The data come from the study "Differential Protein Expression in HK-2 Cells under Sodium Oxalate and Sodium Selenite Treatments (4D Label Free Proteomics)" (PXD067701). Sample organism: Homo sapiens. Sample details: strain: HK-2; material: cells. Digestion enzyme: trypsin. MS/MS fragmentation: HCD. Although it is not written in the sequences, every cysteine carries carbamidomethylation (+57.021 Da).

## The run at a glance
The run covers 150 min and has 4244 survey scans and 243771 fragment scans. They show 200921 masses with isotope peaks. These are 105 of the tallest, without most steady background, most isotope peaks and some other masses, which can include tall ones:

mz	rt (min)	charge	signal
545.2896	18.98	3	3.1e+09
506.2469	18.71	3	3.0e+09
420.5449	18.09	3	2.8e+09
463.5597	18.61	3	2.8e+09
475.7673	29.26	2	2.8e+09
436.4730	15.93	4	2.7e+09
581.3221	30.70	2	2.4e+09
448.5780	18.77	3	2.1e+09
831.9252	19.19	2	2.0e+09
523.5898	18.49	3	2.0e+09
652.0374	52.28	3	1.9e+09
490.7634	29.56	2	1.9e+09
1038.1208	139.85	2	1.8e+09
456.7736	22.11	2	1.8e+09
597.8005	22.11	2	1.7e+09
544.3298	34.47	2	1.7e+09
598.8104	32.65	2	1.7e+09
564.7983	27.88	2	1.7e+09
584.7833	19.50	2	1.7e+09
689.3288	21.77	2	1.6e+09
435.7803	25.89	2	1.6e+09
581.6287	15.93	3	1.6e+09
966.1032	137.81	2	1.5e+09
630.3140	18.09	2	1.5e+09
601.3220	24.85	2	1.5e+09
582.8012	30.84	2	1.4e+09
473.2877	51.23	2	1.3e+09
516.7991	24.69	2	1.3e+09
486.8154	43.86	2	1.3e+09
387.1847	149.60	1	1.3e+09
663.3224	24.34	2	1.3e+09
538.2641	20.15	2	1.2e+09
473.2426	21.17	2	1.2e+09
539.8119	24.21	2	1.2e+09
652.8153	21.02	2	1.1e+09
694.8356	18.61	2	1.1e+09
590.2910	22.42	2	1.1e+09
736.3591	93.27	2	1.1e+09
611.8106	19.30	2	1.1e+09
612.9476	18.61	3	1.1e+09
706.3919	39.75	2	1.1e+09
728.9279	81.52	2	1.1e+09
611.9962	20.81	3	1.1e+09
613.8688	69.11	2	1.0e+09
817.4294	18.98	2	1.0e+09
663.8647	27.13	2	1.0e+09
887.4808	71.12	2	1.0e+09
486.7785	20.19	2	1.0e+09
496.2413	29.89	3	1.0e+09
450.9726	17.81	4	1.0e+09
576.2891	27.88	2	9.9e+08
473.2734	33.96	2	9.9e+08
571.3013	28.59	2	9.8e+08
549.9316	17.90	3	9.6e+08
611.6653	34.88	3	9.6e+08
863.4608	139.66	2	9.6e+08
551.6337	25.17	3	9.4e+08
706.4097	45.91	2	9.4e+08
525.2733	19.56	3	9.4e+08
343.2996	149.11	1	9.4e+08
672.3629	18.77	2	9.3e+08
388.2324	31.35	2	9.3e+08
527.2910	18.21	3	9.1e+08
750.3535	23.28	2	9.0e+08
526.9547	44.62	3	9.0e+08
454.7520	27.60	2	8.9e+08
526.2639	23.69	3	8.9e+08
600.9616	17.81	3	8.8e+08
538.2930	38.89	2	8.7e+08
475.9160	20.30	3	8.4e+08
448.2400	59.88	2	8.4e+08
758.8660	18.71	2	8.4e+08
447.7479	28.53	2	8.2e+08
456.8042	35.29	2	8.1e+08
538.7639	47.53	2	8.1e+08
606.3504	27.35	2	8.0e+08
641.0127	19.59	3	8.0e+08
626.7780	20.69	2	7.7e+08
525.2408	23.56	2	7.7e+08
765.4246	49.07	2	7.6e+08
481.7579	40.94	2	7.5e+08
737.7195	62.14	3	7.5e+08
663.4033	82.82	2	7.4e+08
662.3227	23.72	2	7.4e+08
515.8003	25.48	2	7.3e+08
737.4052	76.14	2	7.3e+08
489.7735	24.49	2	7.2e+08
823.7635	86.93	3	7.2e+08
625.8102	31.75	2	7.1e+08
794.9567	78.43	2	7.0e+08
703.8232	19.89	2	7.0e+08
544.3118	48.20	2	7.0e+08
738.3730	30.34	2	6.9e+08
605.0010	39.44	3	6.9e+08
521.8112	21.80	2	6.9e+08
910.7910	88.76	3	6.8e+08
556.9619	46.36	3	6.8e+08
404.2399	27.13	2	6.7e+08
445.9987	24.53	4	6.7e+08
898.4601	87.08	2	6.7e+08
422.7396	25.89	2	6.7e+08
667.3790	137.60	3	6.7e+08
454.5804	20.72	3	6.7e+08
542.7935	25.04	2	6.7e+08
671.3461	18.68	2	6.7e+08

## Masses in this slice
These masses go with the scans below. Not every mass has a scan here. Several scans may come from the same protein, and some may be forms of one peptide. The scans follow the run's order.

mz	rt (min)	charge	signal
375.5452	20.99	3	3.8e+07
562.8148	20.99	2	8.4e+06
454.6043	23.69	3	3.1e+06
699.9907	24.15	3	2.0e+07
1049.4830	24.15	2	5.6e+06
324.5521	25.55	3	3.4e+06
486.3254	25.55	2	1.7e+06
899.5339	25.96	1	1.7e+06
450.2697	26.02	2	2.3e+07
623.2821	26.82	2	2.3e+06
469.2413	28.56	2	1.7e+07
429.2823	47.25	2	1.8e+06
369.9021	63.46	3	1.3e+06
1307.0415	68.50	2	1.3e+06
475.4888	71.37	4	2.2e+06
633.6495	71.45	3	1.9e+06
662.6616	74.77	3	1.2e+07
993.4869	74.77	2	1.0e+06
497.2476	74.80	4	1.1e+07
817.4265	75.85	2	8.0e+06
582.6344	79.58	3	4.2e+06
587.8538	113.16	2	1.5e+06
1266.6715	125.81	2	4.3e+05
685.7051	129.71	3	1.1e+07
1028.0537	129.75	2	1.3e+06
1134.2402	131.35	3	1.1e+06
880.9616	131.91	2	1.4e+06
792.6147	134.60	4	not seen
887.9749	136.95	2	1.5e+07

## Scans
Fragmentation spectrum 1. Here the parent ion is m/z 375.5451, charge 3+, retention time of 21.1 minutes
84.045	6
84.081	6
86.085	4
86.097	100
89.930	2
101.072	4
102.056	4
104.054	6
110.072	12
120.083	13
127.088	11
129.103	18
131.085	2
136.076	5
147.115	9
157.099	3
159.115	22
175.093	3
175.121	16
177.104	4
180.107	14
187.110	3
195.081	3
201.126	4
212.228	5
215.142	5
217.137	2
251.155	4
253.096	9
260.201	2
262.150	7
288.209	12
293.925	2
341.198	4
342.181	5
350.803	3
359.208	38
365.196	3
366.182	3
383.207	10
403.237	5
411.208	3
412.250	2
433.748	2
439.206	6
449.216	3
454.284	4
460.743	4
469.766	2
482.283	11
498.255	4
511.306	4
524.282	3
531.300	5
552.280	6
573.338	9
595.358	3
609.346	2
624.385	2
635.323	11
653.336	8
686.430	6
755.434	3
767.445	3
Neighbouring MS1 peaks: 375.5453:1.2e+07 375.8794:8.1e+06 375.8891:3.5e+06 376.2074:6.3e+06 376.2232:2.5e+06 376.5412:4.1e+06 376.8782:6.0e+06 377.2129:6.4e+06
Top hit: SVDHLTIPSR
Assignment confidence: confident, 99%
Protein: Isoleucine--tRNA ligase, cytoplasmic (IARS1, P41252)
Assigned peaks: 86.097 L/I immonium, 110.072 H immonium, 159.115 a2, 175.121 y1, 180.107 y3^2, 187.110 b2, 215.142 internal LT, 251.155 internal HL, 253.096 internal DH, 262.150 y2, 341.198 y3-18, 342.181 y3-17, 359.208 y3, 366.182 internal DHL, 403.237 y7-18^2, 412.250 y7^2, 439.206 b4, 454.284 y4-18, 460.743 y8-18^2, 469.766 y8^2, 552.280 b5, 573.338 y5, 635.323 b6-18, 653.336 b6, 686.430 y6

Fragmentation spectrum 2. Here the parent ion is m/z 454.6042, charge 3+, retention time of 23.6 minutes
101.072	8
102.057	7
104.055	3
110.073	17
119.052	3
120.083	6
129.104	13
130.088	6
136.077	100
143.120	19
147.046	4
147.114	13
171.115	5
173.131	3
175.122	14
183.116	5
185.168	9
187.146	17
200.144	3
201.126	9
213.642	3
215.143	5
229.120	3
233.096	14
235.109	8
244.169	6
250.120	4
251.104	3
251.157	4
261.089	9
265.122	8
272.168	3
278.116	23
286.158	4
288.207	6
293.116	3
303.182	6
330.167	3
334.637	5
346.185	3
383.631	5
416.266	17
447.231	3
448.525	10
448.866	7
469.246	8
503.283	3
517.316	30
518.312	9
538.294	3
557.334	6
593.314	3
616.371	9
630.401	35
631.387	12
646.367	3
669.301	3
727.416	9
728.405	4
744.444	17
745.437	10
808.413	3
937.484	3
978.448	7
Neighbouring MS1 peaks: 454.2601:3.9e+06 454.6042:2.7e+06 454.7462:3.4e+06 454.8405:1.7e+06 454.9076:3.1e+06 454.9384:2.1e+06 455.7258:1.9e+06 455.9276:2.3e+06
Top hit: no peptide assigned

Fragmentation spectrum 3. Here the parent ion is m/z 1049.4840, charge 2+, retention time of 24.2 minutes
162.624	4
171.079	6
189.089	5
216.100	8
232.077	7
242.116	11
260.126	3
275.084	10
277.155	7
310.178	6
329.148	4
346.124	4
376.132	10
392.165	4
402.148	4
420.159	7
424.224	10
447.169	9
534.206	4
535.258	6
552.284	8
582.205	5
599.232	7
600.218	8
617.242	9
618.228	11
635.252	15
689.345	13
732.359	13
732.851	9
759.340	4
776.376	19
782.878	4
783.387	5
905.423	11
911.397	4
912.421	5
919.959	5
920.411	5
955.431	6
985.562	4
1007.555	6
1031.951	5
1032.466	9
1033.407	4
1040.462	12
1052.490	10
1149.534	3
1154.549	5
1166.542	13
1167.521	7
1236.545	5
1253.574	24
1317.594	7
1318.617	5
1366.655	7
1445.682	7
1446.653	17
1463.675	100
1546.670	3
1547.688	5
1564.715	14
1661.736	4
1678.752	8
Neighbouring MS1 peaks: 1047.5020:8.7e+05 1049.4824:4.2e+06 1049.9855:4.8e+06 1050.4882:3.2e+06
Top hit: STACNTPLSNFESHQNYK
Assignment confidence: confident, 99%
Protein: Isoleucine--tRNA ligase, cytoplasmic (IARS1, P41252)
Assigned peaks: 171.079 b2-18, 189.089 b2, 216.100 internal NT, 232.077 internal AC, 242.116 b3-18, 260.126 b3, 275.084 internal CN, 310.178 y2, 346.124 internal ACN, 376.132 internal CNT, 392.165 a4, 402.148 b4-18, 420.159 b4, 424.224 y3, 447.169 internal TACN, 534.206 b5, 535.258 y4-17, 552.284 y4, 617.242 b6-18, 618.228 b6-17, 635.252 b6, 689.345 y5, 732.359 y12^2, 759.340 y6-17, 776.376 y6, 782.878 y13^2, 783.387 y13^2 13C, 905.423 y7, 911.397 y15-17^2, 955.431 y16^2, 1040.462 precursor-18^2, 1052.490 y8, 1166.542 y9, 1236.545 y10-17, 1253.574 y10, 1366.655 y11, 1445.682 y12-18, 1446.653 y12-17, 1546.670 b14

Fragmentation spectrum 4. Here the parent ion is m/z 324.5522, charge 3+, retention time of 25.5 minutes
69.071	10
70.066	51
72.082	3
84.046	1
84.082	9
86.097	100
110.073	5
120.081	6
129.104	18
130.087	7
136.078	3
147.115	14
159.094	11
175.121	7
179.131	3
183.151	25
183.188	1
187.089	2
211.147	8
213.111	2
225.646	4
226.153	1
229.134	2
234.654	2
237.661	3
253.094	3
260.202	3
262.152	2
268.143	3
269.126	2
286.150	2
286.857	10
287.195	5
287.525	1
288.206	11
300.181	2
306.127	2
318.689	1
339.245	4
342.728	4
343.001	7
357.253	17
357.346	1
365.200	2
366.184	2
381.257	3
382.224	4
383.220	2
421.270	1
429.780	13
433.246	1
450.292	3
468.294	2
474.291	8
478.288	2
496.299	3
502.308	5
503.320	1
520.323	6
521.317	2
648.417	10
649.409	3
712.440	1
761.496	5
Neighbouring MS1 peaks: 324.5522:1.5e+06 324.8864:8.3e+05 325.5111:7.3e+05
Top hit: IPIKYPLK
Assignment confidence: confident, 99%
Protein: Isoleucine--tRNA ligase, cytoplasmic (IARS1, P41252)
Assigned peaks: 70.066 P immonium, 84.082 K-17 immonium, 86.097 L/I immonium, 129.104 y1-18, 130.087 y1-17, 136.078 Y immonium, 147.115 y1, 179.131 y3^2, 183.151 a2, 211.147 b2, 260.202 y2, 286.857 y7^3, 339.245 y3-18, 357.253 y3, 381.257 y6^2, 421.270 y7-17^2, 429.780 y7^2, 502.308 y4-18, 520.323 y4, 648.417 y5, 712.440 b6, 761.496 y6

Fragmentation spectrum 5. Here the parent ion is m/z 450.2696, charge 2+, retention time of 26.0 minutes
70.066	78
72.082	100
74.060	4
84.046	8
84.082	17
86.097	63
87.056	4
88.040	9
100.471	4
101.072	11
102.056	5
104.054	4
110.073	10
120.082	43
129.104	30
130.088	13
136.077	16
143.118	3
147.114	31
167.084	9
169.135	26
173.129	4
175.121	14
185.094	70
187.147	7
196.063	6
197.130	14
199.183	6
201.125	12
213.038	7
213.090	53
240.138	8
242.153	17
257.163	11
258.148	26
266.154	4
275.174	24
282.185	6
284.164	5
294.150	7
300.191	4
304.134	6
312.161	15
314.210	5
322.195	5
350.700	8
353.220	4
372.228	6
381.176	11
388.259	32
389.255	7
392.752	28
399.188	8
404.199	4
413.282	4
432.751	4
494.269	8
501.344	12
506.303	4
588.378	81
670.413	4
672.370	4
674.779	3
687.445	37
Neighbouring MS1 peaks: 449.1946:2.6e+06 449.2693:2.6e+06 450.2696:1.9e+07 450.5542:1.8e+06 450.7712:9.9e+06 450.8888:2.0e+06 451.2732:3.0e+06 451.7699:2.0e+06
Top hit: DPVSIIQK
Assignment confidence: confident, 99%
Protein: Isoleucine--tRNA ligase, cytoplasmic (IARS1, P41252)
Assigned peaks: 70.066 P immonium, 72.082 V immonium, 84.046 Q-17 immonium, 84.082 K-17 immonium, 86.097 L/I immonium, 88.040 a1, 101.072 Q immonium, 129.104 y1-18, 130.088 y1-17, 147.114 y1, 169.135 internal PV-28, 173.129 internal SI-28, 185.094 a2, 197.130 internal PV, 201.125 internal SI, 213.090 b2, 242.153 internal IQ, 257.163 y2-18, 258.148 y2-17, 275.174 y2, 284.164 a3, 294.150 b3-18, 312.161 b3, 314.210 internal SII, 381.176 b4-18, 388.259 y3, 392.752 y7^2, 399.188 b4, 413.282 internal VSII, 494.269 b5-18, 501.344 y4, 588.378 y5, 670.413 y6-17, 687.445 y6

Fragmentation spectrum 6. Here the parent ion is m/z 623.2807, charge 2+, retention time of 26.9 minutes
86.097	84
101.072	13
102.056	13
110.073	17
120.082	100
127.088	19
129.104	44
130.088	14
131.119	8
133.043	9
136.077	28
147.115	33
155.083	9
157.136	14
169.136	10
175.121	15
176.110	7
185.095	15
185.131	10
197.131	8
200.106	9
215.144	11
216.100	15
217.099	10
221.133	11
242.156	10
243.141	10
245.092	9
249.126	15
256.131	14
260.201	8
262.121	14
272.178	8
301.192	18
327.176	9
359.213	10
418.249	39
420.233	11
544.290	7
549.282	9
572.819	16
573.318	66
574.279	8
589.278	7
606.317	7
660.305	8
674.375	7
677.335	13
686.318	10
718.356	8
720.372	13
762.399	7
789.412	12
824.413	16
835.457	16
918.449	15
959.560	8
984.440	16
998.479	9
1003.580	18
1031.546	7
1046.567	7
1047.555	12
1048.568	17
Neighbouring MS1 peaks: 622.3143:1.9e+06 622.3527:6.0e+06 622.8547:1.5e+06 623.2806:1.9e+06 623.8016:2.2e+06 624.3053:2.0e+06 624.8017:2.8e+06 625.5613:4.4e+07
Top hit: FNCFQECLK
Assignment confidence: confident, 99%
Protein: Isoleucine--tRNA ligase, cytoplasmic (IARS1, P41252)
Assigned peaks: 86.097 L/I immonium, 101.072 Q immonium, 102.056 E immonium, 120.082 F immonium, 129.104 y1-18, 130.088 y1-17, 133.043 C(cam) immonium, 147.115 y1, 245.092 b2-17, 260.201 y2, 262.121 b2, 420.233 y3, 549.282 y4, 660.305 y5-17, 677.335 y5, 824.413 y6, 984.440 y7

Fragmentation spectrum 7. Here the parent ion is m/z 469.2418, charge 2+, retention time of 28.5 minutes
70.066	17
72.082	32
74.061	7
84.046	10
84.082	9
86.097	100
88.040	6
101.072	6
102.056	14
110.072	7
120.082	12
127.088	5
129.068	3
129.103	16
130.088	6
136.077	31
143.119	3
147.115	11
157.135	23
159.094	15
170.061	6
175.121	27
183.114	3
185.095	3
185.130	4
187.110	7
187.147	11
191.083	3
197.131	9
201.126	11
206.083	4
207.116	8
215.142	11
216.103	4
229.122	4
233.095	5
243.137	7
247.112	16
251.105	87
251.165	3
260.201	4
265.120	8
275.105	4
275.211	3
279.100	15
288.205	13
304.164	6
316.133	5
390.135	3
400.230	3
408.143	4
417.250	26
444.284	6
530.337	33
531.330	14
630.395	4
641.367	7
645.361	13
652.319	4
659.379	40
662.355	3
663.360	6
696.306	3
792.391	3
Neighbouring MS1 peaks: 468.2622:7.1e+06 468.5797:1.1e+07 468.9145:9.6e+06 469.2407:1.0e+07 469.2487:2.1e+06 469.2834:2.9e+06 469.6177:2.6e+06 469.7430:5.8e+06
Top hit: DYEILER
Assignment confidence: confident, 98%
Protein: Isoleucine--tRNA ligase, cytoplasmic (IARS1, P41252)
Assigned peaks: 84.046 E-18 immonium, 86.097 L/I immonium, 88.040 a1, 102.056 E immonium, 136.077 Y immonium, 175.121 y1, 215.142 internal EI-28, 243.137 internal EI, 251.105 a2, 279.100 b2, 304.164 y2, 390.135 b3-18, 408.143 b3, 417.250 y3, 530.337 y4, 641.367 y5-18, 659.379 y5

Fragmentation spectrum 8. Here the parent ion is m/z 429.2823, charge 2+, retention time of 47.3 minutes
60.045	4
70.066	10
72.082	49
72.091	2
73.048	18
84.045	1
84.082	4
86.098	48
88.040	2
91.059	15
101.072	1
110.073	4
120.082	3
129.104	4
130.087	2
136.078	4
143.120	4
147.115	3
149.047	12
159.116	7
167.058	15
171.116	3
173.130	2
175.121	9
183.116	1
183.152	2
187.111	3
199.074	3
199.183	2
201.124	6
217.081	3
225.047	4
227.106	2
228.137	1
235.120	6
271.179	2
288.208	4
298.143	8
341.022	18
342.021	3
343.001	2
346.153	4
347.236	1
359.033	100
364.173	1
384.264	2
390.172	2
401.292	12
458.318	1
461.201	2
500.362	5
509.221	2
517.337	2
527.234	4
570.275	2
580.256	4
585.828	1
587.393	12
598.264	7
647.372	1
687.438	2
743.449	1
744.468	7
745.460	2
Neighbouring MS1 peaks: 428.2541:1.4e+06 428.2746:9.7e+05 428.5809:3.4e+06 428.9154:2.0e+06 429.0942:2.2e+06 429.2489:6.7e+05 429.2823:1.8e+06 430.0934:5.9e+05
Top hit: LGGLGISIK
Assignment confidence: likely, 75%
Protein: Beta-1-syntrophin (SNTB1, Q13884), if the peptide is right
Assigned peaks: 60.045 S immonium, 84.082 K-17 immonium, 86.098 L/I immonium, 129.104 y1-18, 130.087 y1-17, 143.120 a2, 147.115 y1, 171.116 b2, 228.137 b3, 347.236 y3, 517.337 y5, 687.438 y7, 744.468 y8

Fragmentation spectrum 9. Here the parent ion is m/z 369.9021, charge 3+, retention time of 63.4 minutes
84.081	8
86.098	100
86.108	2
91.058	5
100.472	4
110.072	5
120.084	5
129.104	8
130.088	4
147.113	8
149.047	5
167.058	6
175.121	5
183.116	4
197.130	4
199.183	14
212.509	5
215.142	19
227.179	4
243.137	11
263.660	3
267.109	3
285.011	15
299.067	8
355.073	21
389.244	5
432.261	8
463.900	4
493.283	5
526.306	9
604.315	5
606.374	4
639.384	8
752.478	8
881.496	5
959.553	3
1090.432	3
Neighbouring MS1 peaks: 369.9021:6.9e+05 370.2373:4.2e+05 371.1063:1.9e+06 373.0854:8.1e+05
Top hit: LLEILHEIK
Assignment confidence: confident, 99%
Protein: ERO1-like protein alpha (ERO1A, Q96HE7)
Assigned peaks: 84.081 K-17 immonium, 86.098 L/I immonium, 110.072 H immonium, 129.104 y1-18, 130.088 y1-17, 147.113 y1, 199.183 a2, 215.142 internal LE-28, 227.179 b2, 243.137 internal LE, 263.660 y4^2, 389.244 y3, 432.261 y7-18^2, 493.283 internal EILH, 526.306 y4, 639.384 y5, 752.478 y6, 881.496 y7

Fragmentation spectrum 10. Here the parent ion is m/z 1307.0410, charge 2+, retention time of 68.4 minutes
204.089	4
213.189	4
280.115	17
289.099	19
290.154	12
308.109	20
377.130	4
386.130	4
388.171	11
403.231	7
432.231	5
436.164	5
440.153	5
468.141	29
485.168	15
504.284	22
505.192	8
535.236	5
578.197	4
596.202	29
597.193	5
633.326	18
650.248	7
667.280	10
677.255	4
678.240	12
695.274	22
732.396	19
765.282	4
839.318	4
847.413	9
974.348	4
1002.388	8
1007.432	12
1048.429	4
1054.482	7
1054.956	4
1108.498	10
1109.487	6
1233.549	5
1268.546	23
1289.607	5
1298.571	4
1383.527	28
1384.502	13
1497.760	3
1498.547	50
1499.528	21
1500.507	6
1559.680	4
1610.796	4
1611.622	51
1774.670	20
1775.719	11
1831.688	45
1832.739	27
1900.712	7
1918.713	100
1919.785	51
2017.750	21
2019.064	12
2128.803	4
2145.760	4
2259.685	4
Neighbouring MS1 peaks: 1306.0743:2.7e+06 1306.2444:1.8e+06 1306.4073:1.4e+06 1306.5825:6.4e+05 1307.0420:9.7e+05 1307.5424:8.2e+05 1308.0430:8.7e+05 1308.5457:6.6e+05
Top hit: CFCQVSGYLDDCTCDVETIDR
Assignment confidence: confident, 99%
Protein: ERO1-like protein alpha (ERO1A, Q96HE7)
Assigned peaks: 280.115 a2, 290.154 y2, 308.109 b2, 388.171 internal CQV, 403.231 y3, 440.153 a3, 468.141 b3, 504.284 y4, 535.236 internal FCQV, 578.197 b4-18, 596.202 b4, 633.326 y5, 677.255 b5-18, 678.240 b5-17, 695.274 b5, 732.396 y6, 765.282 b6-17, 839.318 b7, 847.413 y7, 1002.388 b8, 1007.432 y8, 1108.498 y9, 1268.546 y10, 1383.527 y11

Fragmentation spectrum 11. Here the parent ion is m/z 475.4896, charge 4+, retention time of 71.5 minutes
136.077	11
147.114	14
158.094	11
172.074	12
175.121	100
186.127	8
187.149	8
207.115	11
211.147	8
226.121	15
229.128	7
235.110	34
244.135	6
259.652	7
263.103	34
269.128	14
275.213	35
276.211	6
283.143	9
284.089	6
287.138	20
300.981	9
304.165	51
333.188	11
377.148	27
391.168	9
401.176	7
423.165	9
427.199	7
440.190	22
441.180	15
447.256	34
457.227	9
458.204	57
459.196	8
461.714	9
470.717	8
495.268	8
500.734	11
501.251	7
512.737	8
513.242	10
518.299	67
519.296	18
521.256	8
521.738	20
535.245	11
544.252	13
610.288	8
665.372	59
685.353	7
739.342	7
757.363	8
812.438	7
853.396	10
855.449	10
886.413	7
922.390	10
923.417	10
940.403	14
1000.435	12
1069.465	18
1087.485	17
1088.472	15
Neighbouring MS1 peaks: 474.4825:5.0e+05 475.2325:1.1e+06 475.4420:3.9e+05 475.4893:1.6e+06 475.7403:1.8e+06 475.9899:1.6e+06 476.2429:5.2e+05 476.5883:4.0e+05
Top hit: FPLHFDENSFFAGDKK
Assignment confidence: confident, 99%
Protein: ERO1-like protein alpha (ERO1A, Q96HE7)
Assigned peaks: 147.114 y1, 259.652 y5^2, 275.213 y2, 333.188 y6^2, 447.256 y4, 495.268 b4, 500.734 b8^2, 518.299 y5, 535.245 b9-18^2, 544.252 b9^2, 665.372 y6, 739.342 b6-18, 757.363 b6, 812.438 y7, 886.413 b7, 1000.435 b8, 1069.465 b9-18, 1087.485 b9

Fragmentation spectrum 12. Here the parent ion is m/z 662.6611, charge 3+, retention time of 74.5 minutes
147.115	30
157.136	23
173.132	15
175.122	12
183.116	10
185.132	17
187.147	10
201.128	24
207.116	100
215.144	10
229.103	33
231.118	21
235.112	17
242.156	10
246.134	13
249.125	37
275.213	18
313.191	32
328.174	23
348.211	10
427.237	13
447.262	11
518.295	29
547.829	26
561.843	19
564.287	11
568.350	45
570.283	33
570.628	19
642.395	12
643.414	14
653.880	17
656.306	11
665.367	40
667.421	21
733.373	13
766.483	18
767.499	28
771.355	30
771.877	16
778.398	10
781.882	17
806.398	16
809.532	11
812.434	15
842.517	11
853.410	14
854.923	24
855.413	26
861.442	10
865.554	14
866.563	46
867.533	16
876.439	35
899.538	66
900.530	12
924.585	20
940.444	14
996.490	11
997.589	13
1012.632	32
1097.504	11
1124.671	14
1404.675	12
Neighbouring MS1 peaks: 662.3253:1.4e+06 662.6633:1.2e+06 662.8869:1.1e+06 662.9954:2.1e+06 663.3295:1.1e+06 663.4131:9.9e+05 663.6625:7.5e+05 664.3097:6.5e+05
Against scan 11, this peptide measures about 87.03 Da heavier. Recurring here: that scan's y1, y2, y4, y5, y6 and y7.
Top hit: SFPLHFDENSFFAGDKK
Assignment confidence: confident, 99%
Protein: ERO1-like protein alpha (ERO1A, Q96HE7)
Assigned peaks: 147.115 y1, 207.116 a2, 235.112 b2, 275.213 y2, 427.237 b4-18, 447.262 y4, 518.295 y5, 564.287 b5-18, 665.367 y6, 771.355 y13^2, 812.434 y7, 876.439 y15^2, 996.490 y9-17, 1404.675 y12

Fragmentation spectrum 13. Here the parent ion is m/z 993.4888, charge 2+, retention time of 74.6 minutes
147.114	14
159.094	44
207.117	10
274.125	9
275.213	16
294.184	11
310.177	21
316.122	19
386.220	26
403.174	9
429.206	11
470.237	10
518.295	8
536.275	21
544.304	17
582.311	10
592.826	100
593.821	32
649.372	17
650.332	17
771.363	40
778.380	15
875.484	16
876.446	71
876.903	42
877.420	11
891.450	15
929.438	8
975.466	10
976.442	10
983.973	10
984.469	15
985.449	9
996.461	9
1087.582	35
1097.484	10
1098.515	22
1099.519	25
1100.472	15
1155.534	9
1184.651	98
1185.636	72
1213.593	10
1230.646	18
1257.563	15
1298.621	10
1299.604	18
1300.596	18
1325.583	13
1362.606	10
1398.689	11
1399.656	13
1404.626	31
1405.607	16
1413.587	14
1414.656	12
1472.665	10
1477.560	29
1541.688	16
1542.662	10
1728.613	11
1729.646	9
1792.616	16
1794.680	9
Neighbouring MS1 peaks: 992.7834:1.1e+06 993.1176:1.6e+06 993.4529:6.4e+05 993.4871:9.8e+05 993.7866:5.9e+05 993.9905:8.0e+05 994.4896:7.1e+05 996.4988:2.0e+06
The same neutral mass as scan 12, in a different charge state and at about the same time. Shared peaks include scan 12's y1, y2, y5 and y13^2.
Top hit: SFPLHFDENSFFAGDKK
Assignment confidence: probable, 90%
Protein: ERO1-like protein alpha (ERO1A, Q96HE7)
Assigned peaks: 147.114 y1, 207.117 a2, 275.213 y2, 518.295 y5, 582.311 b5, 771.363 y13^2, 984.469 precursor-18^2, 996.461 y9-17, 1257.563 y11, 1404.626 y12, 1541.688 y13

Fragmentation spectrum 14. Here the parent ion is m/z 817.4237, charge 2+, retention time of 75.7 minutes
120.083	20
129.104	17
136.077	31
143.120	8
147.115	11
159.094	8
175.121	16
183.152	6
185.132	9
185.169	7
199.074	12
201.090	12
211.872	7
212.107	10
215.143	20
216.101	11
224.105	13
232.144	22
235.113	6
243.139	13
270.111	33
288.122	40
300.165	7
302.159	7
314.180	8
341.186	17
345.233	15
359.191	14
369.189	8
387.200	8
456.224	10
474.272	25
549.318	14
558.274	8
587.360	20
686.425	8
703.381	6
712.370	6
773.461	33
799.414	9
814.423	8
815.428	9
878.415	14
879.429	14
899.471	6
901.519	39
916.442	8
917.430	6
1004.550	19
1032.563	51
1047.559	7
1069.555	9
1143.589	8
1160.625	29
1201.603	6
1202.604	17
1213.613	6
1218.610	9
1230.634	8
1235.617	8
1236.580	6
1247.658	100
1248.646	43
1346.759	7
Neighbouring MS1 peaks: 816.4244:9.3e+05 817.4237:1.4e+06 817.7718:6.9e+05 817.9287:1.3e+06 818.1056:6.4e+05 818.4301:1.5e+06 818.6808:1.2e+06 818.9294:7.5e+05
Top hit: ESAVSQMQSVIELGR
Assignment confidence: confident, 99%
Protein: Isoleucine--tRNA ligase, cytoplasmic (IARS1, P41252)
Assigned peaks: 175.121 y1, 199.074 b2-18, 215.143 internal IE-28, 216.101 internal SQ, 232.144 y2, 243.139 internal IE, 270.111 b3-18, 288.122 b3, 345.233 y3, 474.272 y4, 587.360 y5, 686.425 y6, 773.461 y7, 901.519 y8, 1032.563 y9, 1143.589 y10-17, 1160.625 y10, 1230.634 y11-17, 1247.658 y11

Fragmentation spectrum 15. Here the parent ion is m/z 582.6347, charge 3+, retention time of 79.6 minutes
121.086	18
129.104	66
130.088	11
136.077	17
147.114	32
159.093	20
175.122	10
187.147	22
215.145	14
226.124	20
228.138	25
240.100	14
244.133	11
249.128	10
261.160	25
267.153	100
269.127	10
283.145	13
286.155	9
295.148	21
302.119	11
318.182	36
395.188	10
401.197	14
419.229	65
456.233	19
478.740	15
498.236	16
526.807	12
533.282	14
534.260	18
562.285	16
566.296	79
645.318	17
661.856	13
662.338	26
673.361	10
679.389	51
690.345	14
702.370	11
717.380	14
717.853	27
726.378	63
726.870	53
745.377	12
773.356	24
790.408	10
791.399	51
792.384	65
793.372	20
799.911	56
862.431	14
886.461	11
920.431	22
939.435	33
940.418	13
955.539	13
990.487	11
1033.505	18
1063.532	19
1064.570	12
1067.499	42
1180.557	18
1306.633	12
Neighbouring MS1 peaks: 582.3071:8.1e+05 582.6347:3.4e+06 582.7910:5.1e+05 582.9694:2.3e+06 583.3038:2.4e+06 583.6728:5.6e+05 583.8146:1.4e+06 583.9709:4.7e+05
Top hit: FFERPDFQLFTGNK
Assignment confidence: confident, 99%
Protein: ERO1-like protein alpha (ERO1A, Q96HE7)
Assigned peaks: 129.104 y1-18, 130.088 y1-17, 147.114 y1, 244.133 y2-17, 249.128 internal FT, 261.160 y2, 267.153 a2, 286.155 internal ER, 295.148 b2, 318.182 y3, 419.229 y4, 498.236 internal ERPD, 534.260 b8^2, 562.285 b4-18, 566.296 y5, 661.856 y11^2, 679.389 y6, 717.380 y12-18^2, 717.853 y12-17^2, 726.378 y12^2, 790.408 y7-17, 791.399 y13-17^2, 792.384 b6, 799.911 y13^2, 939.435 b7, 1067.499 b8

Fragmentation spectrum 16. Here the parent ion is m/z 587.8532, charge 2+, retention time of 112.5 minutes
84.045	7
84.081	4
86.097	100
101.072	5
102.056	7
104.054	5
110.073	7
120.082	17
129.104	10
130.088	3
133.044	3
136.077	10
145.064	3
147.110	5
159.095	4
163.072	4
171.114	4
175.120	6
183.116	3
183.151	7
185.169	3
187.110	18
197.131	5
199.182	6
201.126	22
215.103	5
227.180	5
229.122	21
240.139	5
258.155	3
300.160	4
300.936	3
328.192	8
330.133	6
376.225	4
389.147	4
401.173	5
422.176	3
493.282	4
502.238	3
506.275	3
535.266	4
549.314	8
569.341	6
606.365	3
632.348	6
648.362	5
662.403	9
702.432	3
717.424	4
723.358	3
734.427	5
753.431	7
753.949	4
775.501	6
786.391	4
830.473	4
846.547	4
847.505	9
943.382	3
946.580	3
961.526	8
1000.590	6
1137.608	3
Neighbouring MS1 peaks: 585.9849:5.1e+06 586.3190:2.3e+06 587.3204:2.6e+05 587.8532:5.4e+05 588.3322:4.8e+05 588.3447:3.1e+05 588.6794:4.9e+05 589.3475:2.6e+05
Top hit: DLVLQLFQAK
Assignment confidence: confident, 99%
Protein: DNA-directed RNA polymerase, mitochondrial (POLRMT, O00411)
Assigned peaks: 84.045 Q-17 immonium, 84.081 K-17 immonium, 86.097 L/I immonium, 101.072 Q immonium, 120.082 F immonium, 129.104 y1-18, 130.088 y1-17, 147.110 y1, 201.126 a2, 229.122 b2, 328.192 b3, 493.282 y4, 569.341 b5, 606.365 y5, 734.427 y6, 830.473 y7-17, 847.505 y7, 946.580 y8

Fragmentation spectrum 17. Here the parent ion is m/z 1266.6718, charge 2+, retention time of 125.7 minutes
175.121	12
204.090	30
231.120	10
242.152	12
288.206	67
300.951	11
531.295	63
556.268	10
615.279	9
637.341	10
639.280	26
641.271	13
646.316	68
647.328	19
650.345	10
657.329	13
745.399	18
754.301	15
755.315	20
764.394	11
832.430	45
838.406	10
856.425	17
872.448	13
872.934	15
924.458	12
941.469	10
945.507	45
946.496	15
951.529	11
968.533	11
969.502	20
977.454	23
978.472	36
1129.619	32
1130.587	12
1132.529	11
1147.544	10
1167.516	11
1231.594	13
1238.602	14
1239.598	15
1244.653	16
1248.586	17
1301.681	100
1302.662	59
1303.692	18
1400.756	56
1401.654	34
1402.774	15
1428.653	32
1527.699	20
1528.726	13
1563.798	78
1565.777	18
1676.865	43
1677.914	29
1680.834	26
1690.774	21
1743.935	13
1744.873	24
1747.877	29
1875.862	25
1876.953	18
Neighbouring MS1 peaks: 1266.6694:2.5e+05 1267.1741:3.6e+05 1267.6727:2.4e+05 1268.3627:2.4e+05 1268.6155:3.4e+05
Top hit: GLAADQTQALYVGDAILSVN[Deamidated]GADLR
Assignment confidence: confident, 99%
Protein: Beta-1-syntrophin (SNTB1, Q13884)
Assigned peaks: 175.121 y1, 242.152 b3, 288.206 y2, 531.295 y5, 556.268 b6, 646.316 y6, 657.329 b7, 745.399 y7, 832.430 y8, 838.406 b9-18, 856.425 b9, 945.507 y9, 969.502 b10, 1129.619 y11, 1244.653 y12, 1301.681 y13, 1400.756 y14, 1563.798 y15, 1676.865 y16

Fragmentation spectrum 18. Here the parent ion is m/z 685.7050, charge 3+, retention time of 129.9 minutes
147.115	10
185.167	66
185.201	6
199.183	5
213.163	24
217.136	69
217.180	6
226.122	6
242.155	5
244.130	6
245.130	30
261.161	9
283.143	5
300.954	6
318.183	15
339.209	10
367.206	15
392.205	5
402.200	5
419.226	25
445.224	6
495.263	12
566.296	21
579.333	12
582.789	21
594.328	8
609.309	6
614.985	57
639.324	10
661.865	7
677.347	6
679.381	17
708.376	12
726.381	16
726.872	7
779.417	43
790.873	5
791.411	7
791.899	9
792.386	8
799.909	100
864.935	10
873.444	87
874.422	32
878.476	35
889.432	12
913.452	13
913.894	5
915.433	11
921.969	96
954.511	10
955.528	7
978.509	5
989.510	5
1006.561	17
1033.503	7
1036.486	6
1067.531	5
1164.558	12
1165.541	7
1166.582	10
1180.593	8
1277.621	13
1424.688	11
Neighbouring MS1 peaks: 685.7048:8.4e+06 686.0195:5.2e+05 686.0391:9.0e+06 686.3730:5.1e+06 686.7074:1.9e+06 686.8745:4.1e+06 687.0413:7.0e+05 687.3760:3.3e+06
Relative to scan 15, this peptide measures about 309.21 Da heavier. Shared peaks include scan 15's y1, y2, y3, y4, y5, y6, y12^2 and y13^2.
Top hit: VLPFFERPDFQLFTGNK
Assignment confidence: confident, 99%
Protein: ERO1-like protein alpha (ERO1A, Q96HE7)
Assigned peaks: 147.115 y1, 185.167 a2, 213.163 b2, 217.136 internal PF-28, 244.130 y2-17, 245.130 internal PF, 261.161 y2, 318.183 y3, 402.200 y4-17, 419.226 y4, 566.296 y5, 614.985 y15^3, 677.347 internal PFFER, 679.381 y6, 726.381 y12^2, 799.909 y13^2, 864.935 y14-17^2, 873.444 y14^2, 913.452 y15-17^2, 921.969 y15^2, 954.511 y8, 978.509 y16^2, 1166.582 y10

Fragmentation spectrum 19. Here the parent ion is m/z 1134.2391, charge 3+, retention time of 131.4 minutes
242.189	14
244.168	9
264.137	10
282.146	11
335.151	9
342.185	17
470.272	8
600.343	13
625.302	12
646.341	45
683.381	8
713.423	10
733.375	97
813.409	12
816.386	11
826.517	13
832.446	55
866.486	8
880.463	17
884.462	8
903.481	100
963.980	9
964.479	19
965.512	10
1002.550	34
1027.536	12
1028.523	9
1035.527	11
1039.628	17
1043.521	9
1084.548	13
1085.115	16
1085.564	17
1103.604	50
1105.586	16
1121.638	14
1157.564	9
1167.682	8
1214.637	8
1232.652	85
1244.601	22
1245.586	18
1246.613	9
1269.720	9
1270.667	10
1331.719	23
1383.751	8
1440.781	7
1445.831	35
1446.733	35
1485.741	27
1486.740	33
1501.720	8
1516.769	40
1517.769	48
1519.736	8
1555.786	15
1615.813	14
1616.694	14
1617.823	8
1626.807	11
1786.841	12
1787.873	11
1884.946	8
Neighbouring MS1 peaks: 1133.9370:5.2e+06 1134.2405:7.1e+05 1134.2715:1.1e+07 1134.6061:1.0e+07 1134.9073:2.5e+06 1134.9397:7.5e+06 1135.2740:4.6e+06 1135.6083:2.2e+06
Top hit: GSSLPGPACAYVNLNICAN[Deamidated]GSEQGGVLLLENPK
Assignment confidence: probable, 85%
Protein: Isoleucine--tRNA ligase, cytoplasmic (IARS1, P41252)
Assigned peaks: 244.168 y2, 600.343 y5, 683.381 y13-18^2, 713.423 y6, 826.517 y7, 1039.628 y10, 1167.682 y11, 1383.751 y13, 1440.781 y14, 1501.720 b15, 1519.736 y29-18^2, 1555.786 y15, 1626.807 y16, 1786.841 y17

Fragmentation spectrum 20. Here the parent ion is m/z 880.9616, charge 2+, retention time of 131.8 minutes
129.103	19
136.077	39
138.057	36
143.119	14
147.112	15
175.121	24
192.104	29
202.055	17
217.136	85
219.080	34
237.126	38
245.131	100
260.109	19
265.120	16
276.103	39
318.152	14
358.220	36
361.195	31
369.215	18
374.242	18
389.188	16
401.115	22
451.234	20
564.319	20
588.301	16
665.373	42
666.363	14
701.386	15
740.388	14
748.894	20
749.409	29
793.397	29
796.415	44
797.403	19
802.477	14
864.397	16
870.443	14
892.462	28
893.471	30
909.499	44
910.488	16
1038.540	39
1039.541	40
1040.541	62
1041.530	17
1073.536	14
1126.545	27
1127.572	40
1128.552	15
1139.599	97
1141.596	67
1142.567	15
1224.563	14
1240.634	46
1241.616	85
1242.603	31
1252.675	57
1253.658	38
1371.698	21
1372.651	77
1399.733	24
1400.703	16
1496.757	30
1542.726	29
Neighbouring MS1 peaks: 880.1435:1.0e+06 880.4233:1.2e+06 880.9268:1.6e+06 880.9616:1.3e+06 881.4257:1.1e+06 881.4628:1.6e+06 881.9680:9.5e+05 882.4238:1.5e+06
Top hit: YTPFLTELMYQNLK
Assignment confidence: confident, 99%
Protein: Isoleucine--tRNA ligase, cytoplasmic (IARS1, P41252)
Assigned peaks: 129.103 y1-18, 136.077 Y immonium, 147.112 y1, 237.126 a2, 265.120 b2, 374.242 y3, 665.373 y5, 740.388 y12-17^2, 748.894 y12^2, 796.415 y6, 892.462 y7-17, 893.471 y7-17 13C, 909.499 y7, 1038.540 y8, 1039.541 y8 13C, 1139.599 y9, 1241.616 b10-18, 1252.675 y10, 1399.733 y11, 1496.757 y12

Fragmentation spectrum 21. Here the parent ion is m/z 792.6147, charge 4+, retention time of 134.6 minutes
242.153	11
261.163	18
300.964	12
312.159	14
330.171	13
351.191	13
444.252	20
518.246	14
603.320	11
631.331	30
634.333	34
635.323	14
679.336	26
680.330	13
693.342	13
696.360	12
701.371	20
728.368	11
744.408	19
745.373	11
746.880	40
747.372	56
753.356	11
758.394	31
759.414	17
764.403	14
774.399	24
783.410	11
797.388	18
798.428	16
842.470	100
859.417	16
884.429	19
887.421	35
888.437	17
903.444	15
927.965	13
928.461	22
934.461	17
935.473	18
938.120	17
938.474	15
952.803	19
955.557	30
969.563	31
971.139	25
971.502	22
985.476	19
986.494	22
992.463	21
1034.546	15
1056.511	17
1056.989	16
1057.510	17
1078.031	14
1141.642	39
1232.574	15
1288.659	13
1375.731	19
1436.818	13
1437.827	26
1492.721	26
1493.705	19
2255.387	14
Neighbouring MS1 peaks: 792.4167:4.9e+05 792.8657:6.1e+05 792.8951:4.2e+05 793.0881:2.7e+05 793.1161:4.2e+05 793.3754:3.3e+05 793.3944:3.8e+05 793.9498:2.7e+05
Top hit: ISEVFDCWFESGSMPYAQVHYPFENK
Assignment confidence: possible, 60%
Protein: Isoleucine--tRNA ligase, cytoplasmic (IARS1, P41252), if the peptide is right
Assigned peaks: 261.163 y2, 312.159 b3-18, 330.171 b3, 634.333 y5, 746.880 y12^2, 797.388 y6, 884.429 y15^2, 934.461 y7, 992.463 y17^2, 1056.989 y18-18^2, 1492.721 y12

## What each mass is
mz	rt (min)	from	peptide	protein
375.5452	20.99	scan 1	SVDHLTIPSR	IARS1
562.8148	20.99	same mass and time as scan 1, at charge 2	SVDHLTIPSR	IARS1
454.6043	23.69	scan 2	unlabelled	-
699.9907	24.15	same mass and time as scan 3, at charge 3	STACNTPLSNFESHQNYK	IARS1
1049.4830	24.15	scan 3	STACNTPLSNFESHQNYK	IARS1
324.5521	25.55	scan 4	IPIKYPLK	IARS1
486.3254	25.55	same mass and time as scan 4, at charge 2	IPIKYPLK	IARS1
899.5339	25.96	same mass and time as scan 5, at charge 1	DPVSIIQK	IARS1
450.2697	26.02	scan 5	DPVSIIQK	IARS1
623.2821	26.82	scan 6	FNCFQECLK	IARS1
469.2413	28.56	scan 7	DYEILER	IARS1
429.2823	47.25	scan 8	LGGLGISIK (uncertain)	SNTB1, if the peptide is right
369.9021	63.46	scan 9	LLEILHEIK	ERO1A
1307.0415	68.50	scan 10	CFCQVSGYLDDCTCDVETIDR	ERO1A
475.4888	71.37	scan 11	FPLHFDENSFFAGDKK	ERO1A
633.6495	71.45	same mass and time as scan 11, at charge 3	FPLHFDENSFFAGDKK	ERO1A
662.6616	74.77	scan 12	SFPLHFDENSFFAGDKK	ERO1A
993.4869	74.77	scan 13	SFPLHFDENSFFAGDKK	ERO1A
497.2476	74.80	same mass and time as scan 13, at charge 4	SFPLHFDENSFFAGDKK	ERO1A
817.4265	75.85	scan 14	ESAVSQMQSVIELGR	IARS1
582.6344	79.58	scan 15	FFERPDFQLFTGNK	ERO1A
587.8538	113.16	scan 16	DLVLQLFQAK	POLRMT
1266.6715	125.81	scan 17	GLAADQTQALYVGDAILSVN[Deamidated]GADLR	SNTB1
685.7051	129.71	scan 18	VLPFFERPDFQLFTGNK	ERO1A
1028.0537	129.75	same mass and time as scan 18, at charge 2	VLPFFERPDFQLFTGNK	ERO1A
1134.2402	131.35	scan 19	GSSLPGPACAYVNLNICAN[Deamidated]GSEQGGVLLLENPK	IARS1
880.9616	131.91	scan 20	YTPFLTELMYQNLK	IARS1
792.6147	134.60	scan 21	ISEVFDCWFESGSMPYAQVHYPFENK (uncertain)	IARS1, if the peptide is right
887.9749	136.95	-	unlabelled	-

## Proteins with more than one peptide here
- Scans 1, 3, 4, 5, 6, 7, 14, 19 and 20: 9 peptides of Isoleucine--tRNA ligase, cytoplasmic (IARS1, P41252). These scans cover residues 25-33, 182-199, 272-278, 502-511, 610-617, 772-785, 819-833, 841-848 and 1072-1104 of its 1262 residues. Scan 21 may belong here too.
- Scans 9, 10, 11, 12, 13, 15 and 18: 6 peptides of ERO1-like protein alpha (ERO1A, Q96HE7). These scans cover residues 35-55, 318-334 and 344-369 of its 468 residues.